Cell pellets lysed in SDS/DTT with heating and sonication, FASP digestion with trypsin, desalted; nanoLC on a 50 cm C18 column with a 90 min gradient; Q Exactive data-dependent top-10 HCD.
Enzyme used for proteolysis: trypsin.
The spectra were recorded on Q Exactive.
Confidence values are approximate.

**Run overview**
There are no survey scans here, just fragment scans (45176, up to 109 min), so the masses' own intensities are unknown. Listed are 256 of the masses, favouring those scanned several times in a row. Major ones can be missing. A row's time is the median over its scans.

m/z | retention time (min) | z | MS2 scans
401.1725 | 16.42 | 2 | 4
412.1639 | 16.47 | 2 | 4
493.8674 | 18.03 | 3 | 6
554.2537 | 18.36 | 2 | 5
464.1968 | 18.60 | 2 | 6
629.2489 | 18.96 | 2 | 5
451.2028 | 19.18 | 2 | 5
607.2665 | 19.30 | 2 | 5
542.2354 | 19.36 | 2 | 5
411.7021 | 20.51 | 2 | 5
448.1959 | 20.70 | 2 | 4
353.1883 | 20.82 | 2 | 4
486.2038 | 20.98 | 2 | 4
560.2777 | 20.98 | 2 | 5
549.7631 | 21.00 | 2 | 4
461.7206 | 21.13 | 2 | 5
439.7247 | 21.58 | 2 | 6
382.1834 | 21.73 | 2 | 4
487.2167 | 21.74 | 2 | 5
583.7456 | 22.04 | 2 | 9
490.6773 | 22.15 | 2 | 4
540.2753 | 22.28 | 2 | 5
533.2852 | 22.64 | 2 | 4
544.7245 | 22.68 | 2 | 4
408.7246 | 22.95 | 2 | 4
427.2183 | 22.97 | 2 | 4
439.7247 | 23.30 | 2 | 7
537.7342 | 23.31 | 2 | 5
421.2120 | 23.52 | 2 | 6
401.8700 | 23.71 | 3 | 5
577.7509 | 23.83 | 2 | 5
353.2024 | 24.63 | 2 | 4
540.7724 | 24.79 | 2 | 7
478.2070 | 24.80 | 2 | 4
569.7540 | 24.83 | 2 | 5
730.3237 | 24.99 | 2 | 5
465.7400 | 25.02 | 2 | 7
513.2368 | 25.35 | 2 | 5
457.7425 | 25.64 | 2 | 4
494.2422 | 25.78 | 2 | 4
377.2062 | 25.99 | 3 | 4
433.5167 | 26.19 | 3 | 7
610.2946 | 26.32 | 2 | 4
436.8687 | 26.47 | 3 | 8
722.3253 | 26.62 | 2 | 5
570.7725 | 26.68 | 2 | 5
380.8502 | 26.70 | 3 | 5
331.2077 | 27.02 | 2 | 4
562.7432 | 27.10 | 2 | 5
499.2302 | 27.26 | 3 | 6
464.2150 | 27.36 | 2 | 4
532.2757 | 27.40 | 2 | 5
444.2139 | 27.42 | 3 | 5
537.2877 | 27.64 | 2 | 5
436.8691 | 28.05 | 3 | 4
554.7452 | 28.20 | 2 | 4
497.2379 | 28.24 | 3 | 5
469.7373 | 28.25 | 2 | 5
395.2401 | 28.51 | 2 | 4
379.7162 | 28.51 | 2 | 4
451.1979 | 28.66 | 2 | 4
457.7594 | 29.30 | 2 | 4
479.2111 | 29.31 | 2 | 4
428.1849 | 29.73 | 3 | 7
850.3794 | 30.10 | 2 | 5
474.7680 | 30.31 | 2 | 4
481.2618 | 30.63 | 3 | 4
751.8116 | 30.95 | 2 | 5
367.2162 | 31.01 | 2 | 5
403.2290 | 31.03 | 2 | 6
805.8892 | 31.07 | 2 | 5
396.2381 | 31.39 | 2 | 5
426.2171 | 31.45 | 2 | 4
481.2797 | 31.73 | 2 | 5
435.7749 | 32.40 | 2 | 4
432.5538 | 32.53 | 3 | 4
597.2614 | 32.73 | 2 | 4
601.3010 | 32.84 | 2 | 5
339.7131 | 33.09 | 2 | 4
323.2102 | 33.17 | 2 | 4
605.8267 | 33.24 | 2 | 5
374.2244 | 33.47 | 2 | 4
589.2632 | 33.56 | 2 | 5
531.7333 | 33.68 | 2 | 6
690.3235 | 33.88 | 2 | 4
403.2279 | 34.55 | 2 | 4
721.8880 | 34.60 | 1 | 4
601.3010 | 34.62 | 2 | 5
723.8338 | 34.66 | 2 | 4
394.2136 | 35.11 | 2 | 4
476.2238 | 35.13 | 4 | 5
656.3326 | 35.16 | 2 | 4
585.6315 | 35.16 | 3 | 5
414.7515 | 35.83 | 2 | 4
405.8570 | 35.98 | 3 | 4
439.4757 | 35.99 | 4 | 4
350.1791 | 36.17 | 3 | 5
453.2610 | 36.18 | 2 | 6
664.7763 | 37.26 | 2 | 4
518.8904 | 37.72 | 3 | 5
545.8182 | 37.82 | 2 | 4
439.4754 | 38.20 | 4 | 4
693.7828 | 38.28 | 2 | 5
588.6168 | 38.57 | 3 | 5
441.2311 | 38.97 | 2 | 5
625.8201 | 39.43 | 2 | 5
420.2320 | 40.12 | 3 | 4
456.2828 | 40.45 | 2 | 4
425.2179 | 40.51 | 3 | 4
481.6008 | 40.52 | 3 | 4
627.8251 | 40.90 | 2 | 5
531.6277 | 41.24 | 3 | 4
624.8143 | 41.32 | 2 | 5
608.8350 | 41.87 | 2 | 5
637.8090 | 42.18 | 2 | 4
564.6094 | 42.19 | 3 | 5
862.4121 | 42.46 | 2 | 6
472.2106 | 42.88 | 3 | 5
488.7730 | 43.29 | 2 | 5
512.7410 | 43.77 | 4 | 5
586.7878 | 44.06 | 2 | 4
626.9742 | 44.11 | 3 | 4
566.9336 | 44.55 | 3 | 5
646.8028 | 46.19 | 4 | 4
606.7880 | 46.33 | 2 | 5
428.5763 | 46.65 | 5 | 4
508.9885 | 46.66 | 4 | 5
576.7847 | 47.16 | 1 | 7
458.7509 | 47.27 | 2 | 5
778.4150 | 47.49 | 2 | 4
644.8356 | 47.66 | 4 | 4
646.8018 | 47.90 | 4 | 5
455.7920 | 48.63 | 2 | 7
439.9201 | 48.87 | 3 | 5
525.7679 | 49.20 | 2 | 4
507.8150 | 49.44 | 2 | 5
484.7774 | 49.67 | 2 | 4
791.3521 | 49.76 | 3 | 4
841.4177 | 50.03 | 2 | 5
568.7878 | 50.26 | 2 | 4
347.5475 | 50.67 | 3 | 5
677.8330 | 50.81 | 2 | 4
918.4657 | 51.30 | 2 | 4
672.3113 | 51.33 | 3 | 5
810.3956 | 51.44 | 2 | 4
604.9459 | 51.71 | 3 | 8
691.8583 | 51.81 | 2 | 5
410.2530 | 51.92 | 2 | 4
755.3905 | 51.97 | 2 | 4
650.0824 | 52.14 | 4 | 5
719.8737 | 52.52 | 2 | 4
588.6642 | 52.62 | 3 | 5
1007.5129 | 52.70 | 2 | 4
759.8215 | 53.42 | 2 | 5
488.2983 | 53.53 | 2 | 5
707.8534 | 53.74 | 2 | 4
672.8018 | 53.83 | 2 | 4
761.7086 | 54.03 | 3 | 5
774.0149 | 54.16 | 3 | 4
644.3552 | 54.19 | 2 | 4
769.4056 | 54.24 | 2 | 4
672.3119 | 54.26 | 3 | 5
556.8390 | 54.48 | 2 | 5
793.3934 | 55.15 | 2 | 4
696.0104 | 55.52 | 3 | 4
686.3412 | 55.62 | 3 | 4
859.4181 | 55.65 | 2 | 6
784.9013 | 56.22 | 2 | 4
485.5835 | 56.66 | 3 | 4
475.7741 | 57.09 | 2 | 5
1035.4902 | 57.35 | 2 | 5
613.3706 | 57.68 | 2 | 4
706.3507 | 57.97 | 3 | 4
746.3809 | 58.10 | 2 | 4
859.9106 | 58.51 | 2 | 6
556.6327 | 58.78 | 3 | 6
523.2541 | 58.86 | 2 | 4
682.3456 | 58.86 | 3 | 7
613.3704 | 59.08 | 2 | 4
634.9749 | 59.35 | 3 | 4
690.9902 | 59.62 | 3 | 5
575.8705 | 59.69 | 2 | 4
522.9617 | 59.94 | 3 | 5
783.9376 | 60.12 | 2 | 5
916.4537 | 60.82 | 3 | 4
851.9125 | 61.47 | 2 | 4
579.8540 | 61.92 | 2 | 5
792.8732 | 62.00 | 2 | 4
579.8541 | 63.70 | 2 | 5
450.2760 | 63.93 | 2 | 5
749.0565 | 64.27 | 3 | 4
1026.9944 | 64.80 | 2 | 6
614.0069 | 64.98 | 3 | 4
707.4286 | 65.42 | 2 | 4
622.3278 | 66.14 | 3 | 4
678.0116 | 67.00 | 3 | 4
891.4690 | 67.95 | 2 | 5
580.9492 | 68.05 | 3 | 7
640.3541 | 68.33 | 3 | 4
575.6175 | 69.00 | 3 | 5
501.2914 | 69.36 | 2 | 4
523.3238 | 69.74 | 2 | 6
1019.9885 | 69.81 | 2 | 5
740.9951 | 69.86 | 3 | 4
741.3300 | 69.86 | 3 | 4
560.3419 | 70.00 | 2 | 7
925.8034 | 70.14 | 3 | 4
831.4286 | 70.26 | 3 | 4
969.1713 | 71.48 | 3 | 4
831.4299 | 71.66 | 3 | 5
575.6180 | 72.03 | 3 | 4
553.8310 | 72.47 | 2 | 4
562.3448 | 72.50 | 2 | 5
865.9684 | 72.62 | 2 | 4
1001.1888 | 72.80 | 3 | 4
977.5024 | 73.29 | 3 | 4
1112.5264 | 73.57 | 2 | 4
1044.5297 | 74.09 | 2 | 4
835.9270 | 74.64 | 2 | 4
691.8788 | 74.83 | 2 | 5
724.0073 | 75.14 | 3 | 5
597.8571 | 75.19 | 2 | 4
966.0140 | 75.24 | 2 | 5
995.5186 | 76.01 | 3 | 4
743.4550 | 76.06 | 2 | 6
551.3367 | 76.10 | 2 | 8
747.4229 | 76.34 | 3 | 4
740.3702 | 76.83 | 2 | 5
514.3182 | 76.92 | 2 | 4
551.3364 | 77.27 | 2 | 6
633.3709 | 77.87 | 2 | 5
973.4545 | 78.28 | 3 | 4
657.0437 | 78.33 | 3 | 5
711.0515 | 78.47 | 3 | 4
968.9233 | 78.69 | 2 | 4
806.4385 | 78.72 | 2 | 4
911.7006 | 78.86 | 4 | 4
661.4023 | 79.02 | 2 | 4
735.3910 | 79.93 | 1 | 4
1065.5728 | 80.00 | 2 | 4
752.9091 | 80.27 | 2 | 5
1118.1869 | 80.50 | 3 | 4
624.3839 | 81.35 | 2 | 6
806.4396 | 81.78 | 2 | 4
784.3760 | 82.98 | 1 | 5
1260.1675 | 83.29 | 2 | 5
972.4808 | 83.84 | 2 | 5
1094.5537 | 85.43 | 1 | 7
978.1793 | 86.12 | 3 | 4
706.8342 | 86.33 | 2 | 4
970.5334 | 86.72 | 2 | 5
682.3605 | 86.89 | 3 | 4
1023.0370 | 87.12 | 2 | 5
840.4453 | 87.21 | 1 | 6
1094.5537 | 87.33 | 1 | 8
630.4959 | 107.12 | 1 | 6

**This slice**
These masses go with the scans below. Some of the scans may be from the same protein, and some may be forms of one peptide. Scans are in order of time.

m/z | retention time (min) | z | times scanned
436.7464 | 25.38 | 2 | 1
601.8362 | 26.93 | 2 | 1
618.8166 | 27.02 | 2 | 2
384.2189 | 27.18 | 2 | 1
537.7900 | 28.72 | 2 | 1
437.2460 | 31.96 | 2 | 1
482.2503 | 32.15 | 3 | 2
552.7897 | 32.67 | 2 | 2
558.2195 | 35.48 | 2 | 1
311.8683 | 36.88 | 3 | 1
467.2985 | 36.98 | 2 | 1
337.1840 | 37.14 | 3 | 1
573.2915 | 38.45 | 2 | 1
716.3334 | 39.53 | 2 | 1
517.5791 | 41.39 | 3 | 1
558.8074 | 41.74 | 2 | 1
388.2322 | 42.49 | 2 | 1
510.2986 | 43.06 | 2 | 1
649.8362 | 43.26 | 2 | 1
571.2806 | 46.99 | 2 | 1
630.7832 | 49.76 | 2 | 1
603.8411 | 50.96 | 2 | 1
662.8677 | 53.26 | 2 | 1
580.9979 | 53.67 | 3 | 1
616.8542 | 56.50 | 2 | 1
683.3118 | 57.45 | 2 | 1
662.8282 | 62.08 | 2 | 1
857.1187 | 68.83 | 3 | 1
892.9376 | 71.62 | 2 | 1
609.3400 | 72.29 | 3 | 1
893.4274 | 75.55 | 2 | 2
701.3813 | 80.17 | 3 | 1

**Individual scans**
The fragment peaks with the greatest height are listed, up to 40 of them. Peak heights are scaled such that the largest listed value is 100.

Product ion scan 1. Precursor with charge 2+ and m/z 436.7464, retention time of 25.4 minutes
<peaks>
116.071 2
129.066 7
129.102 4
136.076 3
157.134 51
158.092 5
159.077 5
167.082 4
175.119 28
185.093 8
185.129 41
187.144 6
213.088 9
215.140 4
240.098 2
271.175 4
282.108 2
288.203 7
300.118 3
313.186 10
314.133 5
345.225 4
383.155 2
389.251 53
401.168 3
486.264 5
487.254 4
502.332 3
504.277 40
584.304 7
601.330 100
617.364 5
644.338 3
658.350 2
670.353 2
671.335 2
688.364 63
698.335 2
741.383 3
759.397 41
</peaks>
Peak labels: y1 +R (175.12), y2 +I (288.20), y3 +T (389.25), y4 +D (504.28), y5 +P (601.33), y6 +S (688.36), y7 +A (759.40), b2 +LA (185.13), y1-NH3 (158.09), y2-NH3 (271.18), y4-H2O (486.26), y4-NH3 (487.25), y5-NH3 (584.30), y6-H2O (670.35), y6-NH3 (671.34), y7-H2O (741.38), a2 (157.13), internal AS (159.08), internal SP-H2O (167.08), internal SP (185.09), internal TI-CO (187.14), internal PD (213.09), internal TI (215.14), internal SPD-H2O (282.11), internal SPD (300.12), internal PDT (314.13), internal SPDT (401.17)
Proposed sequence: LASPDTIR
How sure: 99%
Protein: DNA-directed RNA polymerase subunit beta' (rpoC, S5ZS96, Treponema pedis)

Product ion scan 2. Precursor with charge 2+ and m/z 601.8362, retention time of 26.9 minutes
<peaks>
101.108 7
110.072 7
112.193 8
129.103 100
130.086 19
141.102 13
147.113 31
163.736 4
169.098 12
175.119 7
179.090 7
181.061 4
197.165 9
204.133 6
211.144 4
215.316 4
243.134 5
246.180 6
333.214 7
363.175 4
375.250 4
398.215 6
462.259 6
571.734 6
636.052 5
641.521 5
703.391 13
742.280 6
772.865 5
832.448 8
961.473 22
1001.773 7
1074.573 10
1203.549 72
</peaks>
Peak labels: y1 +K (147.11), y2 +V (246.18), y3 +S (333.21), y4 +E (462.26), y7 +AGI (703.39), y8 +E (832.45), y9 +E (961.47), y10 +I (1074.57), y1-H2O (129.10), y1-NH3 (130.09), a1 (101.11)
Proposed sequence: KIEEAGIESVK
How sure: 99%
Protein: DNA-directed RNA polymerase subunit beta' (rpoC, S5ZS96, Treponema pedis)

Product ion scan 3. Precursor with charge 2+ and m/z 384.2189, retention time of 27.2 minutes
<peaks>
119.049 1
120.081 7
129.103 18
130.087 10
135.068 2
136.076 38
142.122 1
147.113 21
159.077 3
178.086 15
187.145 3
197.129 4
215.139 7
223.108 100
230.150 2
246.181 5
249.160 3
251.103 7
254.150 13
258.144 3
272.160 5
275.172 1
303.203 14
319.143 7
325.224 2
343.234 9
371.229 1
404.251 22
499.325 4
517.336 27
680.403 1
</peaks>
Peak labels: y1 +K (147.11), y2 +V (246.18), y3 +G (303.20), y4 +T (404.25), y5 +L (517.34), y6 +Y (680.40), b2 +SY (251.10), y1-H2O (129.10), y1-NH3 (130.09), y5-H2O (499.33), a2 (223.11), internal TG (159.08), internal LT-CO (187.15), internal LT-H2O (197.13), internal LT (215.14), internal LTG-H2O (254.15), internal TGV (258.14), internal LTG (272.16), internal LTGV (371.23), imm(Y) (136.08)
Proposed sequence: SYLTGVK
How sure: 99%
Protein: Trypsin domain-containing protein (TPE_2799, S6A5D3, Treponema pedis)

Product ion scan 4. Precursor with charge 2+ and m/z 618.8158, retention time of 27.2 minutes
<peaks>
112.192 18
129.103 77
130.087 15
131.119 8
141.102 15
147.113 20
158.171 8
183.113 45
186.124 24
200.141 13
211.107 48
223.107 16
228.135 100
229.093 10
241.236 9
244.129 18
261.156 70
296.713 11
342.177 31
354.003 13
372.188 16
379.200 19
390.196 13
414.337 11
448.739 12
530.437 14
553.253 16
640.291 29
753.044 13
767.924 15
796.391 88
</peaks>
Peak labels: y1 +K (147.11), y2 +N (261.16), y3 +E (390.20), y4 +Y (553.25), y5 +S (640.29), y7 +GV (796.39), b2 +LN (228.14), b3 +N (342.18), y1-H2O (129.10), y1-NH3 (130.09), y2-NH3 (244.13), y3-H2O (372.19), b2-NH3 (211.11), a2 (200.14), internal NN (229.09)
Proposed sequence: LNNVGVSYENK
How sure: 99%
Protein: ABC transporter ATP-binding protein/permease (TPE_2805, S5ZRE3, Treponema pedis)

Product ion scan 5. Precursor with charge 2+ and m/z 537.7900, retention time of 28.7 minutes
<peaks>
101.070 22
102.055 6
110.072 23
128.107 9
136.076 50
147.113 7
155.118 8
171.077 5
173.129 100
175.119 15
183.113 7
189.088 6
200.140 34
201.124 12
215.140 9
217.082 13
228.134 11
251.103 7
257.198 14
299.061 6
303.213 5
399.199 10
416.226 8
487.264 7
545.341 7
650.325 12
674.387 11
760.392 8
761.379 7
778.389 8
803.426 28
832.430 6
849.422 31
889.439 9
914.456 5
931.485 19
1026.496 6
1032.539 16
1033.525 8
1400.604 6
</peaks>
Peak labels: y1 +K (147.11), y8 (832.43), a2 (215.14), imm(E) (102.06)
Proposed sequence: IEEAGIESVK
How sure: 25%
Lower-ranked matches: none of these (prob. 75%)
Protein: DNA-directed RNA polymerase subunit beta' (rpoC, S5ZS96, Treponema pedis), if the peptide is right
Further peaks fit a co-eluting peptide: TVTDYTQEEIERK, 3+, precursor 537.94. Ions: b2 (201.12), y2 (303.21), y4 (545.34), y5 (674.39), y6 (803.43), y7 (931.49), y8 (1032.54)

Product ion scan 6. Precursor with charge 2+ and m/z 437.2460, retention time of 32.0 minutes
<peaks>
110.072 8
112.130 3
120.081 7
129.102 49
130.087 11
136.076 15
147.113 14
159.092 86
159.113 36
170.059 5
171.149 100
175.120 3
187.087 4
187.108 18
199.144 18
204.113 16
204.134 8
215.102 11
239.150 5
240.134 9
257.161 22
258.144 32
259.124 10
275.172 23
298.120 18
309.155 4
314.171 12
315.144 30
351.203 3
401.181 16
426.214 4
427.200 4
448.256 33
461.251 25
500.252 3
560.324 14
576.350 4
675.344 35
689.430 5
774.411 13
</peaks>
Peak labels: y1 +K (147.11), y2 +Q (275.17), y3 +W (461.25), y4 +V (560.32), y5 +D (675.34), y6 +V (774.41), b2 +VV (199.14), b3 +D (314.17), y1-H2O (129.10), y1-NH3 (130.09), y2-H2O (257.16), y2-NH3 (258.14), a2 (171.15), internal VD-CO (187.11), internal VD (215.10), internal WQ (315.14), internal DVW (401.18), internal VDVW (500.25), imm(W) (159.09)
Proposed sequence: VVDVWQK
How sure: 99%
Protein: DNA-directed RNA polymerase subunit beta' (rpoC, S5ZS96, Treponema pedis)

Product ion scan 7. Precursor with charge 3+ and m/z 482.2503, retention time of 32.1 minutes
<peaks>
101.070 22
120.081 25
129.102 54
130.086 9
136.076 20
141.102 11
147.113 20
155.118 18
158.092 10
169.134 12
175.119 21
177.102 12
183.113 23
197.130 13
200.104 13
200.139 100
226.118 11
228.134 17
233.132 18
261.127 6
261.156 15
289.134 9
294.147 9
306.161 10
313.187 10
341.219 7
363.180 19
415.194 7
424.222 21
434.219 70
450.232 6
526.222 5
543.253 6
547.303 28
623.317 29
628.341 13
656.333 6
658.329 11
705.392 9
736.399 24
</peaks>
Peak labels: y1 +R (175.12), y2 +M (306.16), y3 +G (363.18), y4 +A (434.22), y5 +L (547.30), b4 (415.19), b5 +Q (543.25), b6 +I (656.33), y1-NH3 (158.09), y2-NH3 (289.13), y6-NH3 (658.33), b5-NH3 (526.22), a6 (628.34), internal QLA (313.19), imm(Q) (101.07)
Proposed sequence: GNKDQINQLAGMR
How sure: 99%
Protein: DNA-directed RNA polymerase subunit beta' (rpoC, S5ZS96, Treponema pedis)
Further peaks fit a co-eluting peptide: NLLAQYNK, 2+, precursor 482.27. Ions: y1 (147.11), b2 (228.13), y2 (261.16), b3 (341.22), y3 (424.22), y5 (623.32), y6 (736.40)

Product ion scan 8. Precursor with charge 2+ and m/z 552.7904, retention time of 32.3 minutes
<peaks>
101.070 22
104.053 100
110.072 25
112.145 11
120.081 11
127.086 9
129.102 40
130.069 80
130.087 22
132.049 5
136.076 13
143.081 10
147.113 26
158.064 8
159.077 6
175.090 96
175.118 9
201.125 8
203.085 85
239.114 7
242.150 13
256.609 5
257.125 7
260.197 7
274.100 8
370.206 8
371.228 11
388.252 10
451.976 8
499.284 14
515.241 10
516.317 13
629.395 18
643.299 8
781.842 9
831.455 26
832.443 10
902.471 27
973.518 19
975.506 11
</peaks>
Peak labels: y1 +K (147.11), y2 +L (260.20), y3 +Q (388.25), y4 +Q (516.32), y5 +I (629.40), y7 +SD (831.46), y9 +AA (973.52), b2 +MA (203.09), y1-H2O (129.10), y1-NH3 (130.09), y3-NH3 (371.23), y4-NH3 (499.28), a2 (175.09), internal AA (143.08), internal AS (159.08), internal IQ (242.15), internal QQ (257.13), internal IQQ (370.21), imm(Q) (101.07), imm(M) (104.05)
Proposed sequence: MAASDIQQLK
How sure: 99%
Protein: ABC transporter ATP-binding protein/permease (TPE_2805, S5ZRE3, Treponema pedis)

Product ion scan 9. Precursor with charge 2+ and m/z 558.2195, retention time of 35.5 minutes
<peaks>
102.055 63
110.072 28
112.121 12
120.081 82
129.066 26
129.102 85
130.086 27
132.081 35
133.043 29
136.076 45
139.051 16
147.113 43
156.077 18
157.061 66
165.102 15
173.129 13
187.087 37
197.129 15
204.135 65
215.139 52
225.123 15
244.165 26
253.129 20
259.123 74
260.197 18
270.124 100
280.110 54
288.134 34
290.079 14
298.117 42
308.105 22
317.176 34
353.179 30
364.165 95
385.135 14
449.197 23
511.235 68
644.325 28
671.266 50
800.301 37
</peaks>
Peak labels: y1 +K (147.11), y2 +G (204.14), y3 +C[Carbamidomethyl] (364.17), y4 +F (511.24), y5 +C[Carbamidomethyl] (671.27), y6 +E (800.30), y1-H2O (129.10), y1-NH3 (130.09), b2-H2O (298.12), a1 (102.06), a2 (288.13), imm(F) (120.08), imm(C(cam)) (133.04)
Proposed sequence: EWEC[Carbamidomethyl]FC[Carbamidomethyl]GK
How sure: 99%
Protein: DNA-directed RNA polymerase subunit beta' (rpoC, S5ZS96, Treponema pedis)

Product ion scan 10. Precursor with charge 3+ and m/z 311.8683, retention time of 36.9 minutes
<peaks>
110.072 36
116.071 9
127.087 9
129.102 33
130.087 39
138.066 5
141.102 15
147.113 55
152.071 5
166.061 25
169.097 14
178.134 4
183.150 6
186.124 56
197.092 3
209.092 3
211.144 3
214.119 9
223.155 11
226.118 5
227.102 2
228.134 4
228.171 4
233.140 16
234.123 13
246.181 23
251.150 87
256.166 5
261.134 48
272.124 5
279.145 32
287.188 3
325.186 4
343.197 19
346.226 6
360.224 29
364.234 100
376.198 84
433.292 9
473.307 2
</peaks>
Peak labels: y1 +K (147.11), y2 +V (246.18), y3 +N (360.22), y4 +I (473.31), b2 +IH (251.15), b3 +L (364.23), y1-H2O (129.10), y1-NH3 (130.09), y2-H2O (228.17), y3-NH3 (343.20), b2-H2O (233.14), b3-H2O (346.23), a2 (223.16), internal LP-CO (183.15), internal NV-CO (186.12), internal LP (211.14), internal NV (214.12), internal IN (228.13), internal PIN (325.19), imm(H) (110.07)
Proposed sequence: IHLPINVK
How sure: 99%
Protein: Trypsin domain-containing protein (TPE_2799, S6A5D3, Treponema pedis)

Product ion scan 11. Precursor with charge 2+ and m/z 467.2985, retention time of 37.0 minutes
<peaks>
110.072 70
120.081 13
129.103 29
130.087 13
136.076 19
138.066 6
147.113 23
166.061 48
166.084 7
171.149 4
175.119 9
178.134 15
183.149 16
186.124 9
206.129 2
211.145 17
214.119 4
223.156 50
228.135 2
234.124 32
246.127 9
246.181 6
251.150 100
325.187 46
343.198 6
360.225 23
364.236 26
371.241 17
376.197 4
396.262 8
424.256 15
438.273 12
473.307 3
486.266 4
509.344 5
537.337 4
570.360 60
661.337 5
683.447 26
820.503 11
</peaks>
The same neutral mass as scan 10, in a different charge state and at about the same time. The peaks in common include scan 10's b2, b3, y1, y2, y3 and y4.
Peak labels: y1 +K (147.11), y2 +V (246.18), y3 +N (360.23), y4 +I (473.31), y5 +P (570.36), y6 +L (683.45), y7 +H (820.50), b2 +IH (251.15), b3 +L (364.24), y1-H2O (129.10), y1-NH3 (130.09), y3-NH3 (343.20), a2 (223.16), internal LP-CO (183.15), internal NV-CO (186.12), internal LP (211.15), internal NV (214.12), internal IN (228.14), internal PIN (325.19), internal PINV (424.26), internal LPIN (438.27), imm(H) (110.07)
Proposed sequence: IHLPINVK
How sure: 99%
Protein: Trypsin domain-containing protein (TPE_2799, S6A5D3, Treponema pedis)

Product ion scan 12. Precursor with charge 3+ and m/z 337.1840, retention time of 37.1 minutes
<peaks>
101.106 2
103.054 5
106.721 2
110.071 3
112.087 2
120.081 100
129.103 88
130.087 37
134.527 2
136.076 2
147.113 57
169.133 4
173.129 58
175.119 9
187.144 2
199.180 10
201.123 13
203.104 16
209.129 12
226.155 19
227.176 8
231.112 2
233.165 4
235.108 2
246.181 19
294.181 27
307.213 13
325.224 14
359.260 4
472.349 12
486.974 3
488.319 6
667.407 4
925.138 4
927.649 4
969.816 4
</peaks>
Peak labels: y1 +K (147.11), y2 +F (294.18), b2 +KP (226.16), b3 +V (325.22), y1-H2O (129.10), y1-NH3 (130.09), b2-NH3 (209.13), b3-H2O (307.21), a1 (101.11), imm(F) (120.08)
Proposed sequence: KPVEDFFK
How sure: 90%
Protein: ABC transporter ATP-binding protein/permease (TPE_2805, S5ZRE3, Treponema pedis)

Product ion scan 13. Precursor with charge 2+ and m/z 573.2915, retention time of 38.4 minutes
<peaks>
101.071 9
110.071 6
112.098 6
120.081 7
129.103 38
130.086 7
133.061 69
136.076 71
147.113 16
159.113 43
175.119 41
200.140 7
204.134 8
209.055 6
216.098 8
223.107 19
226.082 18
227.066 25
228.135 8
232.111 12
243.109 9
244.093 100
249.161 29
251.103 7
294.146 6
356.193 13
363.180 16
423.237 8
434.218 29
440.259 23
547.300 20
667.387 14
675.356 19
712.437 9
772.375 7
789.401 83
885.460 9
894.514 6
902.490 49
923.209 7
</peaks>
Against scan 7, the neutral mass is about 299.16 Da lighter. Shared peaks include that scan's y1, y3, y4 and y5. Shifted by that mass: scan 7's b5 to 244.09 (b2 here).
Peak labels: y1 +R (175.12), y3 +GM (363.18), y4 +A (434.22), y5 +L (547.30), y6 +Q (675.36), y7 +N (789.40), y8 +I (902.49), b2 +DQ (244.09), y7-NH3 (772.38), y8-NH3 (885.46), b2-H2O (226.08), b2-NH3 (227.07), a2 (216.10), internal IN-CO (200.14), internal IN (228.14), internal NQ (243.11), internal QIN (356.19), imm(Q) (101.07)
Proposed sequence: DQINQLAGMR
How sure: 99%
Protein: DNA-directed RNA polymerase subunit beta' (rpoC, S5ZS96, Treponema pedis)

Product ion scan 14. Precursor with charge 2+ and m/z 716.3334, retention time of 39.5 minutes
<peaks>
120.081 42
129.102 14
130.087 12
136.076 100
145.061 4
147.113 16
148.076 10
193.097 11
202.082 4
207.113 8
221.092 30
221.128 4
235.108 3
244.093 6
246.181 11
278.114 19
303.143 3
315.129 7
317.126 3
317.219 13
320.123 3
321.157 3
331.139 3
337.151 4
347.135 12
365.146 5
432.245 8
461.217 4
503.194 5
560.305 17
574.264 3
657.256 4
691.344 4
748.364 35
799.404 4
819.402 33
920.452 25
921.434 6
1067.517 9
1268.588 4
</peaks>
Peak labels: y1 +K (147.11), y2 +V (246.18), y3 +A (317.22), y4 +D (432.25), y6 +GA (560.31), y7 +M (691.34), y8 +G (748.36), y9 +A (819.40), y10 +T (920.45), y11 +F (1067.52), y14 +GGS (1268.59), b2 +YG (221.09), b3 +G (278.11), b4 +S (365.15), y1-H2O (129.10), y1-NH3 (130.09), b4-H2O (347.14), a2 (193.10), a4 (337.15), internal GS (145.06), internal GGS (202.08), internal SF-CO (207.11), internal SF (235.11), internal GAD (244.09), internal GADA (315.13), internal AGMG (317.13), imm(F) (120.08), imm(Y) (136.08)
Proposed sequence: YGGSFTAGMGADAVK
How sure: 99%
Protein: DNA-directed RNA polymerase subunit beta' (rpoC, S5ZS96, Treponema pedis)

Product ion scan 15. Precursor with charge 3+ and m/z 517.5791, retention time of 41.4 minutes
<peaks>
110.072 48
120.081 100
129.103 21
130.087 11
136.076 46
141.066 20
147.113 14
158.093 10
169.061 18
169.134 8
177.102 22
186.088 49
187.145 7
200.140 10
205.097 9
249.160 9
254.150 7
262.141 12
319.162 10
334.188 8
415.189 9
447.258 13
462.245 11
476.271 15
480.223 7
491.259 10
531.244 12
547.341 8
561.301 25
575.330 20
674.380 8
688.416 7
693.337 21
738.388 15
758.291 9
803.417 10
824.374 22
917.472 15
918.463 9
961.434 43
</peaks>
Peak labels: y5 (491.26), y7 +MA (693.34), y8 +M (824.37), y9 +H (961.43), y1-NH3 (158.09), imm(H) (110.07), imm(F) (120.08)
Proposed sequence: GGFNTIHMMATSGAR
How sure: 90%
Protein: DNA-directed RNA polymerase subunit beta' (rpoC, S5ZS96, Treponema pedis)
Further peaks fit a co-eluting peptide: ANLPVHQIYINEINKGDK, 4+, precursor 517.28. Ions: y1 (147.11), b2 (186.09), y2 (262.14), y3 (319.16), y4 (447.26), y5 (561.30), y6 (674.38), y8 (917.47)

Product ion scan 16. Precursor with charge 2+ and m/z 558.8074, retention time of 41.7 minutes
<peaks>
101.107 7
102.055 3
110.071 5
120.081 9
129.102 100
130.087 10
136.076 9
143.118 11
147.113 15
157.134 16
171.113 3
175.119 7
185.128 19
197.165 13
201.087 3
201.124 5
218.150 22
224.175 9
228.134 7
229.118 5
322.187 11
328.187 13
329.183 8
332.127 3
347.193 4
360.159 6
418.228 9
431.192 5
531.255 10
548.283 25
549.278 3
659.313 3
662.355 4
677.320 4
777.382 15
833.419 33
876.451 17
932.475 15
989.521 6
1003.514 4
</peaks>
Peak labels: y1 +R (175.12), y2 +F (322.19), y4 +PE (548.28), y5 +E (677.32), y7 +GV (833.42), y8 +V (932.48), y9 +A (1003.51), b2 +IA (185.13), y4-NH3 (531.26), y5-H2O (659.31), a2 (157.13), internal AVG (228.13), imm(E) (102.06), imm(F) (120.08)
Proposed sequence: IAVGVEPEFR
How sure: 99%
Protein: Trypsin domain-containing protein (TPE_2799, S6A5D3, Treponema pedis)
Further peaks fit a co-eluting peptide: KLVDLMAEAK, 2+, precursor 559.32. Ions: y1 (147.11), y2 (218.15), y3 (347.19), y4 (418.23), y6 (662.36), y7 (777.38), y8 (876.45)

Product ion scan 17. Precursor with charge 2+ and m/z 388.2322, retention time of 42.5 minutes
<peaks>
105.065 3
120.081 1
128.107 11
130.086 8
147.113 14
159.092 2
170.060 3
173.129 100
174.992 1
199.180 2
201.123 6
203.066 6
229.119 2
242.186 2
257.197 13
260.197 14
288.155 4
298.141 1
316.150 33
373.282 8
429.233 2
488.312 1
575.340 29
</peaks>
Peak labels: y1 +K (147.11), y2 +L (260.20), y3 +L (373.28), y4 +D (488.31), y5 +S (575.34), b2 +SI (201.12), b3 +S (288.16), y1-NH3 (130.09), y2-H2O (242.19), a2 (173.13), internal SD (203.07), internal DL (229.12), internal ISD-H2O (298.14), internal ISD (316.15), internal ISDL (429.23)
Proposed sequence: SISDLLK
How sure: 75%
Lower-ranked matches: VTSDILK (prob. 20%)
Protein: DNA-directed RNA polymerase subunit beta' (rpoC, S5ZS96, Treponema pedis), if the peptide is right

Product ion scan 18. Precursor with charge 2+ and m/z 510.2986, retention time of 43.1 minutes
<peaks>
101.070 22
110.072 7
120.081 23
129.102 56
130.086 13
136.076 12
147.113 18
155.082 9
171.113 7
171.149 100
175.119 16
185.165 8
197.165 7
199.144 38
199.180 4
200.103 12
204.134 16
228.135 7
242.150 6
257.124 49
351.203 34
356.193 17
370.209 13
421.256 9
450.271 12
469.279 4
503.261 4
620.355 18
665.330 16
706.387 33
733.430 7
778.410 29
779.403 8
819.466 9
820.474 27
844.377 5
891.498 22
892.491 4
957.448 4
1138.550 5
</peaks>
Peak labels: y1 +R (175.12), y3 +VF (421.26), y5 +ED (665.33), y6 +I (778.41), y7 +L (891.50), imm(F) (120.08)
Proposed sequence: KLIEDVFR
How sure: 99%
Protein: DNA-directed RNA polymerase subunit beta' (rpoC, S5ZS96, Treponema pedis)

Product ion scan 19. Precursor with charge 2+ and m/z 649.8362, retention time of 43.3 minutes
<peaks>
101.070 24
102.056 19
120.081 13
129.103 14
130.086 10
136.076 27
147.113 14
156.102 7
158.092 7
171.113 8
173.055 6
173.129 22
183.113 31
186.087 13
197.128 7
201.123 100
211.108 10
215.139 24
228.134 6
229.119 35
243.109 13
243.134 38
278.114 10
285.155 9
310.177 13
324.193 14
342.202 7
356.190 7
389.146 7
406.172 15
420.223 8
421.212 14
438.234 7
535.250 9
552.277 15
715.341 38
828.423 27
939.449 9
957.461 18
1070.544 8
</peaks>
Peak labels: y1 +K (147.11), y2 +Y (310.18), y3 +Q (438.23), y4 +N (552.28), y5 +Y (715.34), y6 +I (828.42), y7 +E (957.46), y8 +L (1070.54), b2 +EV (229.12), b3 +L (342.20), y1-H2O (129.10), y1-NH3 (130.09), y3-H2O (420.22), y3-NH3 (421.21), y4-NH3 (535.25), y7-H2O (939.45), b2-H2O (211.11), b3-H2O (324.19), a1 (102.06), a2 (201.12), internal LE-CO (215.14), internal NQ (243.11), internal LE (243.13), internal YN (278.11), internal YNQ (406.17), imm(Q) (101.07), imm(Y) (136.08)
Proposed sequence: EVLEIYNQYK
How sure: 99%
Protein: DNA-directed RNA polymerase subunit beta' (rpoC, S5ZS96, Treponema pedis)

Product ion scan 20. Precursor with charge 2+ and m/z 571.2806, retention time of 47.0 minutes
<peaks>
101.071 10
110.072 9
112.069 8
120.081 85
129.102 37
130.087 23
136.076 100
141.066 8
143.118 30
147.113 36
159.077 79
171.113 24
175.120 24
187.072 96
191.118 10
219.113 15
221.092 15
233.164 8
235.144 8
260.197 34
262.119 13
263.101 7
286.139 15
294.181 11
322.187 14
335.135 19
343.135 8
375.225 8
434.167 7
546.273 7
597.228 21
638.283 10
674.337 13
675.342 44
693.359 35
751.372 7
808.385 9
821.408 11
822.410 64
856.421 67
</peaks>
Peak labels: y1 +K (147.11), y2 +L (260.20), y3 +D (375.23), y6 +GNF (693.36), y7 +Y (856.42), b2 +DA (187.07), b3 +V (286.14), y1-H2O (129.10), y1-NH3 (130.09), y6-H2O (675.34), a2 (159.08), internal AV-CO (143.12), internal AV (171.11), internal YG (221.09), internal NF (262.12), internal FD (263.10), internal YGN (335.14), internal GNFD (434.17), imm(F) (120.08), imm(Y) (136.08)
Proposed sequence: DAVYGNFDLK
How sure: 99%
Protein: ABC transporter ATP-binding protein/permease (TPE_2805, S5ZRE3, Treponema pedis)

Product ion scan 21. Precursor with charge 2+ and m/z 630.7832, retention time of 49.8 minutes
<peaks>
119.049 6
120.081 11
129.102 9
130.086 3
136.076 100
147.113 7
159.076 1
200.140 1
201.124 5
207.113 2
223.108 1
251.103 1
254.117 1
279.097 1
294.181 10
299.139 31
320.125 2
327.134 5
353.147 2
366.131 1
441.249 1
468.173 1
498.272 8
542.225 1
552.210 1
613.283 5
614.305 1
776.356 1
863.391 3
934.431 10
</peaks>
Peak labels: y1 +K (147.11), y2 +F (294.18), y3 +F (441.25), y4 +G (498.27), y6 +YD (776.36), y7 +S (863.39), y8 +A (934.43), b2 +YY (327.13), y1-H2O (129.10), y1-NH3 (130.09), a2 (299.14), internal AS (159.08), internal SY-CO (223.11), internal SY (251.10), internal YD (279.10), internal DGF (320.13), internal SYD (366.13), imm(F) (120.08), imm(Y) (136.08)
Proposed sequence: YYASYDGFFK
How sure: 99%
Protein: ABC transporter ATP-binding protein/permease (TPE_2805, S5ZRE3, Treponema pedis)

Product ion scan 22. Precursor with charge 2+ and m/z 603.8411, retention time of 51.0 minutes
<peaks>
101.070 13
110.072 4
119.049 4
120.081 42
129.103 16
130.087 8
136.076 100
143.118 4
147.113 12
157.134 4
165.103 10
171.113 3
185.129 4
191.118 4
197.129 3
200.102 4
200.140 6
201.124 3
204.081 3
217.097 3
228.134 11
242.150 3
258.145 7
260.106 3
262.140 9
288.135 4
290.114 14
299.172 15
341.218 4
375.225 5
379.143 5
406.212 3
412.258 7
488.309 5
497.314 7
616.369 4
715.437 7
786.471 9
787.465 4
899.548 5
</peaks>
Peak labels: y1 +K (147.11), y2 +D (262.14), y3 +L (375.23), y4 +L (488.31), y5 +Q (616.37), y6 +V (715.44), y7 +A (786.47), y1-H2O (129.10), y1-NH3 (130.09), b3-H2O (290.11), internal AV-CO (143.12), internal LA-CO (157.13), internal AV (171.11), internal LA (185.13), internal VQ-CO (200.14), internal VQ (228.13), internal QL (242.15), internal AVQ (299.17), internal VQL (341.22), internal LAVQ (412.26), imm(Q) (101.07), imm(Y) (136.08)
Proposed sequence: GSYLAVQLLDK
How sure: 99%
Protein: DNA-directed RNA polymerase subunit beta' (rpoC, S5ZS96, Treponema pedis)

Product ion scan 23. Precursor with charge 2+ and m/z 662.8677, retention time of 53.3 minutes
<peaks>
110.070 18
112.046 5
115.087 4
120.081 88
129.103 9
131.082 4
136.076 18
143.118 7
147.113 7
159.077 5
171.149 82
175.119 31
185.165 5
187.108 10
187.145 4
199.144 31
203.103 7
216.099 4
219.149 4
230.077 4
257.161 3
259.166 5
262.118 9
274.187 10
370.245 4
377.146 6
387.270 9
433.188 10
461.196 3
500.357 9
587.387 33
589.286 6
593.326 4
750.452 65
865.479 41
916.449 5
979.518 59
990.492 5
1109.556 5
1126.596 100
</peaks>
Peak labels: y1 +R (175.12), y2 +V (274.19), y3 +I (387.27), y4 +I (500.36), y5 +S (587.39), y6 +Y (750.45), y7 +D (865.48), y8 +N (979.52), y9 +F (1126.60), b2 +VV (199.14), y2-NH3 (257.16), y3-NH3 (370.25), y9-NH3 (1109.56), a2 (171.15), internal ND (230.08), internal FN (262.12), internal FND (377.15), imm(F) (120.08), imm(Y) (136.08)
Proposed sequence: VVFNDYSIIVR
How sure: 99%
Protein: DNA-directed RNA polymerase subunit beta' (rpoC, S5ZS96, Treponema pedis)

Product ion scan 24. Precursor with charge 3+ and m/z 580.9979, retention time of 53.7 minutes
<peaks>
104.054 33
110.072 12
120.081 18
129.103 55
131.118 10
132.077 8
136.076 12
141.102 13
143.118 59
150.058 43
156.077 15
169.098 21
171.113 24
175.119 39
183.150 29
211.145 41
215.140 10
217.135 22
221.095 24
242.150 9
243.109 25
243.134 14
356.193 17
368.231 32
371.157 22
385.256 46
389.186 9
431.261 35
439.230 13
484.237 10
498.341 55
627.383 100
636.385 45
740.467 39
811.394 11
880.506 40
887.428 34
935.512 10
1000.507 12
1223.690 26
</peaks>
Peak labels: y1 +R (175.12), y3 +PI (385.26), y4 +L (498.34), y5 +E (627.38), y6 +I (740.47), y11 (1223.69), b2 +GL (171.11), b4 +MS (389.19), b9 (887.43), b10 +I (1000.51), y3-NH3 (368.23), a2 (143.12), internal LP-CO (183.15), internal LP (211.15), internal IE-CO (215.14), internal IE (243.13), internal PTGD (371.16), internal PTGDI (484.24), imm(M) (104.05)
Proposed sequence: GLMSKPTGDIIELPIR picked at isotope +1
How sure: 99%
Protein: DNA-directed RNA polymerase subunit beta' (rpoC, S5ZS96, Treponema pedis)

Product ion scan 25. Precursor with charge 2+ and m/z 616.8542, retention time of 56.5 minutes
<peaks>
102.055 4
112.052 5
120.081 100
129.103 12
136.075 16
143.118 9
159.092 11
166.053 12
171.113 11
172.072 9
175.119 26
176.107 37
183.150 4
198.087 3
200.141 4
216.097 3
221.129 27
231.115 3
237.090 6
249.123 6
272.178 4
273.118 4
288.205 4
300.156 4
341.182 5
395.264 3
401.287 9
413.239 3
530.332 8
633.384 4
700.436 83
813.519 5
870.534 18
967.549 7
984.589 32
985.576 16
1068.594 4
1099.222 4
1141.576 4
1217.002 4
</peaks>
Peak labels: y1 +R (175.12), y2 +L (288.21), y3 +L (401.29), y4 +E (530.33), y6 +GL (700.44), y7 +I (813.52), y8 +G (870.53), y9 +N (984.59), b2 +FT (249.12), y9-NH3 (967.55), y10-NH3 (1068.59), b2-H2O (231.12), a2 (221.13), internal GI-CO (143.12), internal GI (171.11), internal NG (172.07), internal TN-H2O (198.09), internal TN (216.10), internal TNG (273.12), internal GLE (300.16), internal IGLE (413.24), imm(E) (102.06), imm(F) (120.08)
Proposed sequence: FTNGIGLELLR
How sure: 99%
Protein: ABC transporter ATP-binding protein/permease (TPE_2805, S5ZRE3, Treponema pedis)

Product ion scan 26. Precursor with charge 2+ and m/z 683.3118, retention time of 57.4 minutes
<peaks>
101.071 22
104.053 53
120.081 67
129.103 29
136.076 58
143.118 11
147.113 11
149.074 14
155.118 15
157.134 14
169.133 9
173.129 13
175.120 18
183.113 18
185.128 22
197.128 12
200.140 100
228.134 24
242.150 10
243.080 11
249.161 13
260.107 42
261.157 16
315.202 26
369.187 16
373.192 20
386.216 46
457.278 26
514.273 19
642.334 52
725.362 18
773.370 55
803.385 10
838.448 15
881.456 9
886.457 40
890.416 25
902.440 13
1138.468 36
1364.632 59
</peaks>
Peak labels: y1 +K (147.11), y9 (1138.47), b2 +NI (228.13), y1-H2O (129.10), a2 (200.14), imm(F) (120.08)
Proposed sequence: NIFSSFSC[Carbamidomethyl]EFK
How sure: 60%
Lower-ranked matches: none of these (prob. 40%)
Protein: ABC transporter ATP-binding protein/permease (TPE_2805, S5ZRE3, Treponema pedis), if the peptide is right

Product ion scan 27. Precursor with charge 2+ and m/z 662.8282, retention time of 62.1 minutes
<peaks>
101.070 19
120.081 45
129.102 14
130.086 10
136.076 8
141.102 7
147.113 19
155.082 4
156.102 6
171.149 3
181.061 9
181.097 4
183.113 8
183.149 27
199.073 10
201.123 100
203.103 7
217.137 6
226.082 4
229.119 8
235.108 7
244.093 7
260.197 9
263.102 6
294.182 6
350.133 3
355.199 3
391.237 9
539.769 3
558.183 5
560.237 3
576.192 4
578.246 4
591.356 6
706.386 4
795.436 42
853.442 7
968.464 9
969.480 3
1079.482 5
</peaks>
Peak labels: y1 +K (147.11), y2 +I (260.20), y3 +M (391.24), y5 +SL (591.36), y6 +D (706.39), y7 +F (853.44), y8 +D (968.46), b2 +DI (229.12), y1-H2O (129.10), y1-NH3 (130.09), y9-H2O++ (539.77), a2 (201.12), internal DF-CO (235.11), internal QD (244.09), internal DF (263.10), internal FDS (350.13), imm(Q) (101.07), imm(F) (120.08)
Proposed sequence: DIQDFDSLMIK
How sure: 99%
Protein: DNA-directed RNA polymerase subunit beta' (rpoC, S5ZS96, Treponema pedis)

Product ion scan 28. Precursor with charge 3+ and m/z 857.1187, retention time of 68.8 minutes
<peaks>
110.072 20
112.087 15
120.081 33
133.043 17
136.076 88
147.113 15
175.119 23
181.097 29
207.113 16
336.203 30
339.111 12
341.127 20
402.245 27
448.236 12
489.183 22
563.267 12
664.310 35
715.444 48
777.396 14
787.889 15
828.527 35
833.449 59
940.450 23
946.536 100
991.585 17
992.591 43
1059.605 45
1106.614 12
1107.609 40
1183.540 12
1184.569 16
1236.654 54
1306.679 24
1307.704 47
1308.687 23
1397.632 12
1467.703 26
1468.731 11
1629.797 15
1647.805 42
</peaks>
Peak labels: y1 +K (147.11), y4 +ETA (448.24), y5 +D (563.27), y6 +T (664.31), y7 +I (777.40), y8 +Y (940.45), y10 +NE (1183.54), y12 +DV (1397.63), b3 +VVH (336.20), b8 (833.45), b9 +L (946.54), b10 +L (1059.61), imm(H) (110.07), imm(Y) (136.08)
Proposed sequence: VVHPITGELLIDVNEYITDETAK
How sure: 99%
Protein: DNA-directed RNA polymerase subunit beta' (rpoC, S5ZS96, Treponema pedis)

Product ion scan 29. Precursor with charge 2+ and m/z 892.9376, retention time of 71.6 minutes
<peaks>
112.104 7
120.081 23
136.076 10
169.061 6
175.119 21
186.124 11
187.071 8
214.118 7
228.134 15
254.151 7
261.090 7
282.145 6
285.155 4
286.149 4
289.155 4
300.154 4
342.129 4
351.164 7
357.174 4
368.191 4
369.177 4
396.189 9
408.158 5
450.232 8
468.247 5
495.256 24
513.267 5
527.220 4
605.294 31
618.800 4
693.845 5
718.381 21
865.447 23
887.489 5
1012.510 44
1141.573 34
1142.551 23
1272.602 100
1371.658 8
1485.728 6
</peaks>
Peak labels: y1 +R (175.12), y6 (605.29), y7 +I (718.38), y8 +F (865.45), y9 +F (1012.51), y10 +E (1141.57), y11 +M (1272.60), y12 +V (1371.66), y13 +N (1485.73), b2 +EG (187.07), b3 +L (300.15), b5 +NV (513.27), y3-NH3 (286.15), b2-H2O (169.06), b3-H2O (282.15), b4-H2O (396.19), b5-H2O (495.26), internal NV-CO (186.12), internal NV (214.12), internal LN (228.13), internal ME (261.09), internal GLN (285.16), internal MEF (408.16), imm(F) (120.08)
Proposed sequence: EGLNVMEFFISTNGAR
How sure: 99%
Protein: DNA-directed RNA polymerase subunit beta' (rpoC, S5ZS96, Treponema pedis)

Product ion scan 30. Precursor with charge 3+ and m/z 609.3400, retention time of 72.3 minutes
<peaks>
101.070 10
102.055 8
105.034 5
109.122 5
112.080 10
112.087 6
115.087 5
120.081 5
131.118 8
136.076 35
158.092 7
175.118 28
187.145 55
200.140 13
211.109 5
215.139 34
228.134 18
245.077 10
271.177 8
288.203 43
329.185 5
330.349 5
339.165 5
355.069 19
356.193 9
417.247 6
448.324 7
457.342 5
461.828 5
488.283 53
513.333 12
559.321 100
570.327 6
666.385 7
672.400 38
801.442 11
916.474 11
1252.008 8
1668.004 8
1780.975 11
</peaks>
Peak labels: y1 +R (175.12), y2 +L (288.20), y3 +E (417.25), y4 +A (488.28), y5 +A (559.32), y6 +L (672.40), y7 +E (801.44), y8 +D (916.47), b2 +TL (215.14), b5 +LQN (570.33), y1-NH3 (158.09), y2-NH3 (271.18), b6-NH3 (666.39), a2 (187.15), internal NL-CO (200.14), internal NL (228.13), internal DE (245.08), internal LQN (356.19), imm(Q) (101.07), imm(E) (102.06), imm(R-NH3) (112.09)
Proposed sequence: TLLQNLNLDELAAELR
How sure: 50%
Lower-ranked matches: TLLQNINLDELAAELR (prob. 50%)
Protein: DNA-directed RNA polymerase subunit beta' (rpoC, S5ZS96, Treponema pedis)

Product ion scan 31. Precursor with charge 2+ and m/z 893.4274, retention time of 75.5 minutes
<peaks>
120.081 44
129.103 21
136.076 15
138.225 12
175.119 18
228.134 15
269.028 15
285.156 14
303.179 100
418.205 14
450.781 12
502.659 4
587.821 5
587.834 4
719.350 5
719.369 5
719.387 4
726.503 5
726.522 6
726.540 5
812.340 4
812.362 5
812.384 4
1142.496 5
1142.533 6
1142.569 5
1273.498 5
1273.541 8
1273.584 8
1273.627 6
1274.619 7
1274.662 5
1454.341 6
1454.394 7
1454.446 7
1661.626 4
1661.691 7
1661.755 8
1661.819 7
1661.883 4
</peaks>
Compared with scan 29, the neutral mass is about 0.98 Da heavier. Recurring here: scan 29's y1. Shifted by that mass: scan 29's y7 to 719.37, y11 to 1273.58.
Peak labels: y1 +R (175.12), y3 +GA (303.18), y4 +N[Deamidated] (418.21), y7 +IST (719.37), y11 (1273.58), internal LN (228.13), internal GLN (285.16), imm(F) (120.08)
Proposed sequence: EGLNVMEFFISTN[Deamidated]GAR
How sure: 65%
Lower-ranked matches: none of these (prob. 35%)
Protein: DNA-directed RNA polymerase subunit beta' (rpoC, S5ZS96, Treponema pedis), if the peptide is right

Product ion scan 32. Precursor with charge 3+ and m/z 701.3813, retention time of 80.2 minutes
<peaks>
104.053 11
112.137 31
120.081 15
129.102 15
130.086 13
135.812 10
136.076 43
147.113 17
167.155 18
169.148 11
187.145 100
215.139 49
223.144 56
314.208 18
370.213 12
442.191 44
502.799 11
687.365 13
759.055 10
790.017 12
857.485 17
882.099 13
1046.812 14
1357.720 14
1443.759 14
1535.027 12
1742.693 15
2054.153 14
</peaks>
Peak labels: y1 +K (147.11), y5 (687.37), y7 +GL (857.49), y12 (1443.76), b2 +TI (215.14), b3 +V (314.21), y1-H2O (129.10), y1-NH3 (130.09), a2 (187.15), internal PTQD (442.19), imm(M) (104.05), imm(F) (120.08), imm(Y) (136.08)
Proposed sequence: TIVFPTQDMVLGLYYLTK
How sure: 90%
Protein: DNA-directed RNA polymerase subunit beta' (rpoC, S5ZS96, Treponema pedis)

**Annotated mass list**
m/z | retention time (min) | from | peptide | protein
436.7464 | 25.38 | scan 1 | LASPDTIR | rpoC
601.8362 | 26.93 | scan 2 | KIEEAGIESVK | rpoC
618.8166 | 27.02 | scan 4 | LNNVGVSYENK | ABC transporter ATP-binding protein/permease (S5ZRE3)
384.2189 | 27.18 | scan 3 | SYLTGVK | Trypsin domain-containing protein (S6A5D3)
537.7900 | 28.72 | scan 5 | IEEAGIESVK (only a guess) | rpoC, if the peptide is right
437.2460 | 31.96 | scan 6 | VVDVWQK | rpoC
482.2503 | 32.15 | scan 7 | GNKDQINQLAGMR | rpoC
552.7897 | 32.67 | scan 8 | MAASDIQQLK | ABC transporter ATP-binding protein/permease (S5ZRE3)
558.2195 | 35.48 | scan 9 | EWEC[Carbamidomethyl]FC[Carbamidomethyl]GK | rpoC
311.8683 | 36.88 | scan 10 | IHLPINVK | Trypsin domain-containing protein (S6A5D3)
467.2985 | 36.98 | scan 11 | IHLPINVK | Trypsin domain-containing protein (S6A5D3)
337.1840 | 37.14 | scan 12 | KPVEDFFK | ABC transporter ATP-binding protein/permease (S5ZRE3)
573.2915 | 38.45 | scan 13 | DQINQLAGMR | rpoC
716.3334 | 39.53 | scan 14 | YGGSFTAGMGADAVK | rpoC
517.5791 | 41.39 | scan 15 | GGFNTIHMMATSGAR | rpoC
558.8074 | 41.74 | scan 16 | IAVGVEPEFR | Trypsin domain-containing protein (S6A5D3)
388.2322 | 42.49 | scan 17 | SISDLLK (uncertain) | rpoC, if the peptide is right
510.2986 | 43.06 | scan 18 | KLIEDVFR | rpoC
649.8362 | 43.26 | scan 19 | EVLEIYNQYK | rpoC
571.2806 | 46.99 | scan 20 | DAVYGNFDLK | ABC transporter ATP-binding protein/permease (S5ZRE3)
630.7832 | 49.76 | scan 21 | YYASYDGFFK | ABC transporter ATP-binding protein/permease (S5ZRE3)
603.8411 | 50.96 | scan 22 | GSYLAVQLLDK | rpoC
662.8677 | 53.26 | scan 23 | VVFNDYSIIVR | rpoC
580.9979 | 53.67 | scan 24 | GLMSKPTGDIIELPIR picked at isotope +1 | rpoC
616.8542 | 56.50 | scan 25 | FTNGIGLELLR | ABC transporter ATP-binding protein/permease (S5ZRE3)
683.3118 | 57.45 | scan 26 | NIFSSFSC[Carbamidomethyl]EFK (uncertain) | ABC transporter ATP-binding protein/permease (S5ZRE3), if the peptide is right
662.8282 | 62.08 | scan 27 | DIQDFDSLMIK | rpoC
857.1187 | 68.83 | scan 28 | VVHPITGELLIDVNEYITDETAK | rpoC
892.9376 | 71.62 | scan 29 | EGLNVMEFFISTNGAR | rpoC
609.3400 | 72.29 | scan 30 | TLLQNLNLDELAAELR (I or L uncertain) | rpoC
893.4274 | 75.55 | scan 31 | EGLNVMEFFISTN[Deamidated]GAR (uncertain) | rpoC, if the peptide is right
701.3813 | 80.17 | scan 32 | TIVFPTQDMVLGLYYLTK | rpoC

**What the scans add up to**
- Scans 1, 2, 6, 7, 9, 13, 14, 15, 18, 19, 22, 23, 24, 27, 28, 29, 30 and 32: 18 peptides of DNA-directed RNA polymerase subunit beta' (rpoC, S5ZS96, Treponema pedis). These scans cover residues 3-21, 57-64, 162-192, 487-504, 583-590, 593-603, 640-649, 662-668, 686-729, 734-749, 817-850 and 919-929 of its 1424 residues. Scans 5, 17 and 31 may belong here too.
- Scans 3, 10, 11 and 16: 3 peptides of Trypsin domain-containing protein (TPE_2799, S6A5D3, Treponema pedis). These scans cover residues 502-519 and 569-575 of its 589 residues.
- Scans 4, 8, 12, 20, 21 and 25: 6 peptides of ABC transporter ATP-binding protein/permease (TPE_2805, S5ZRE3, Treponema pedis). These scans cover residues 72-82, 107-116, 189-208, 294-301 and 322-332 of its 526 residues. Scan 26 may belong here too.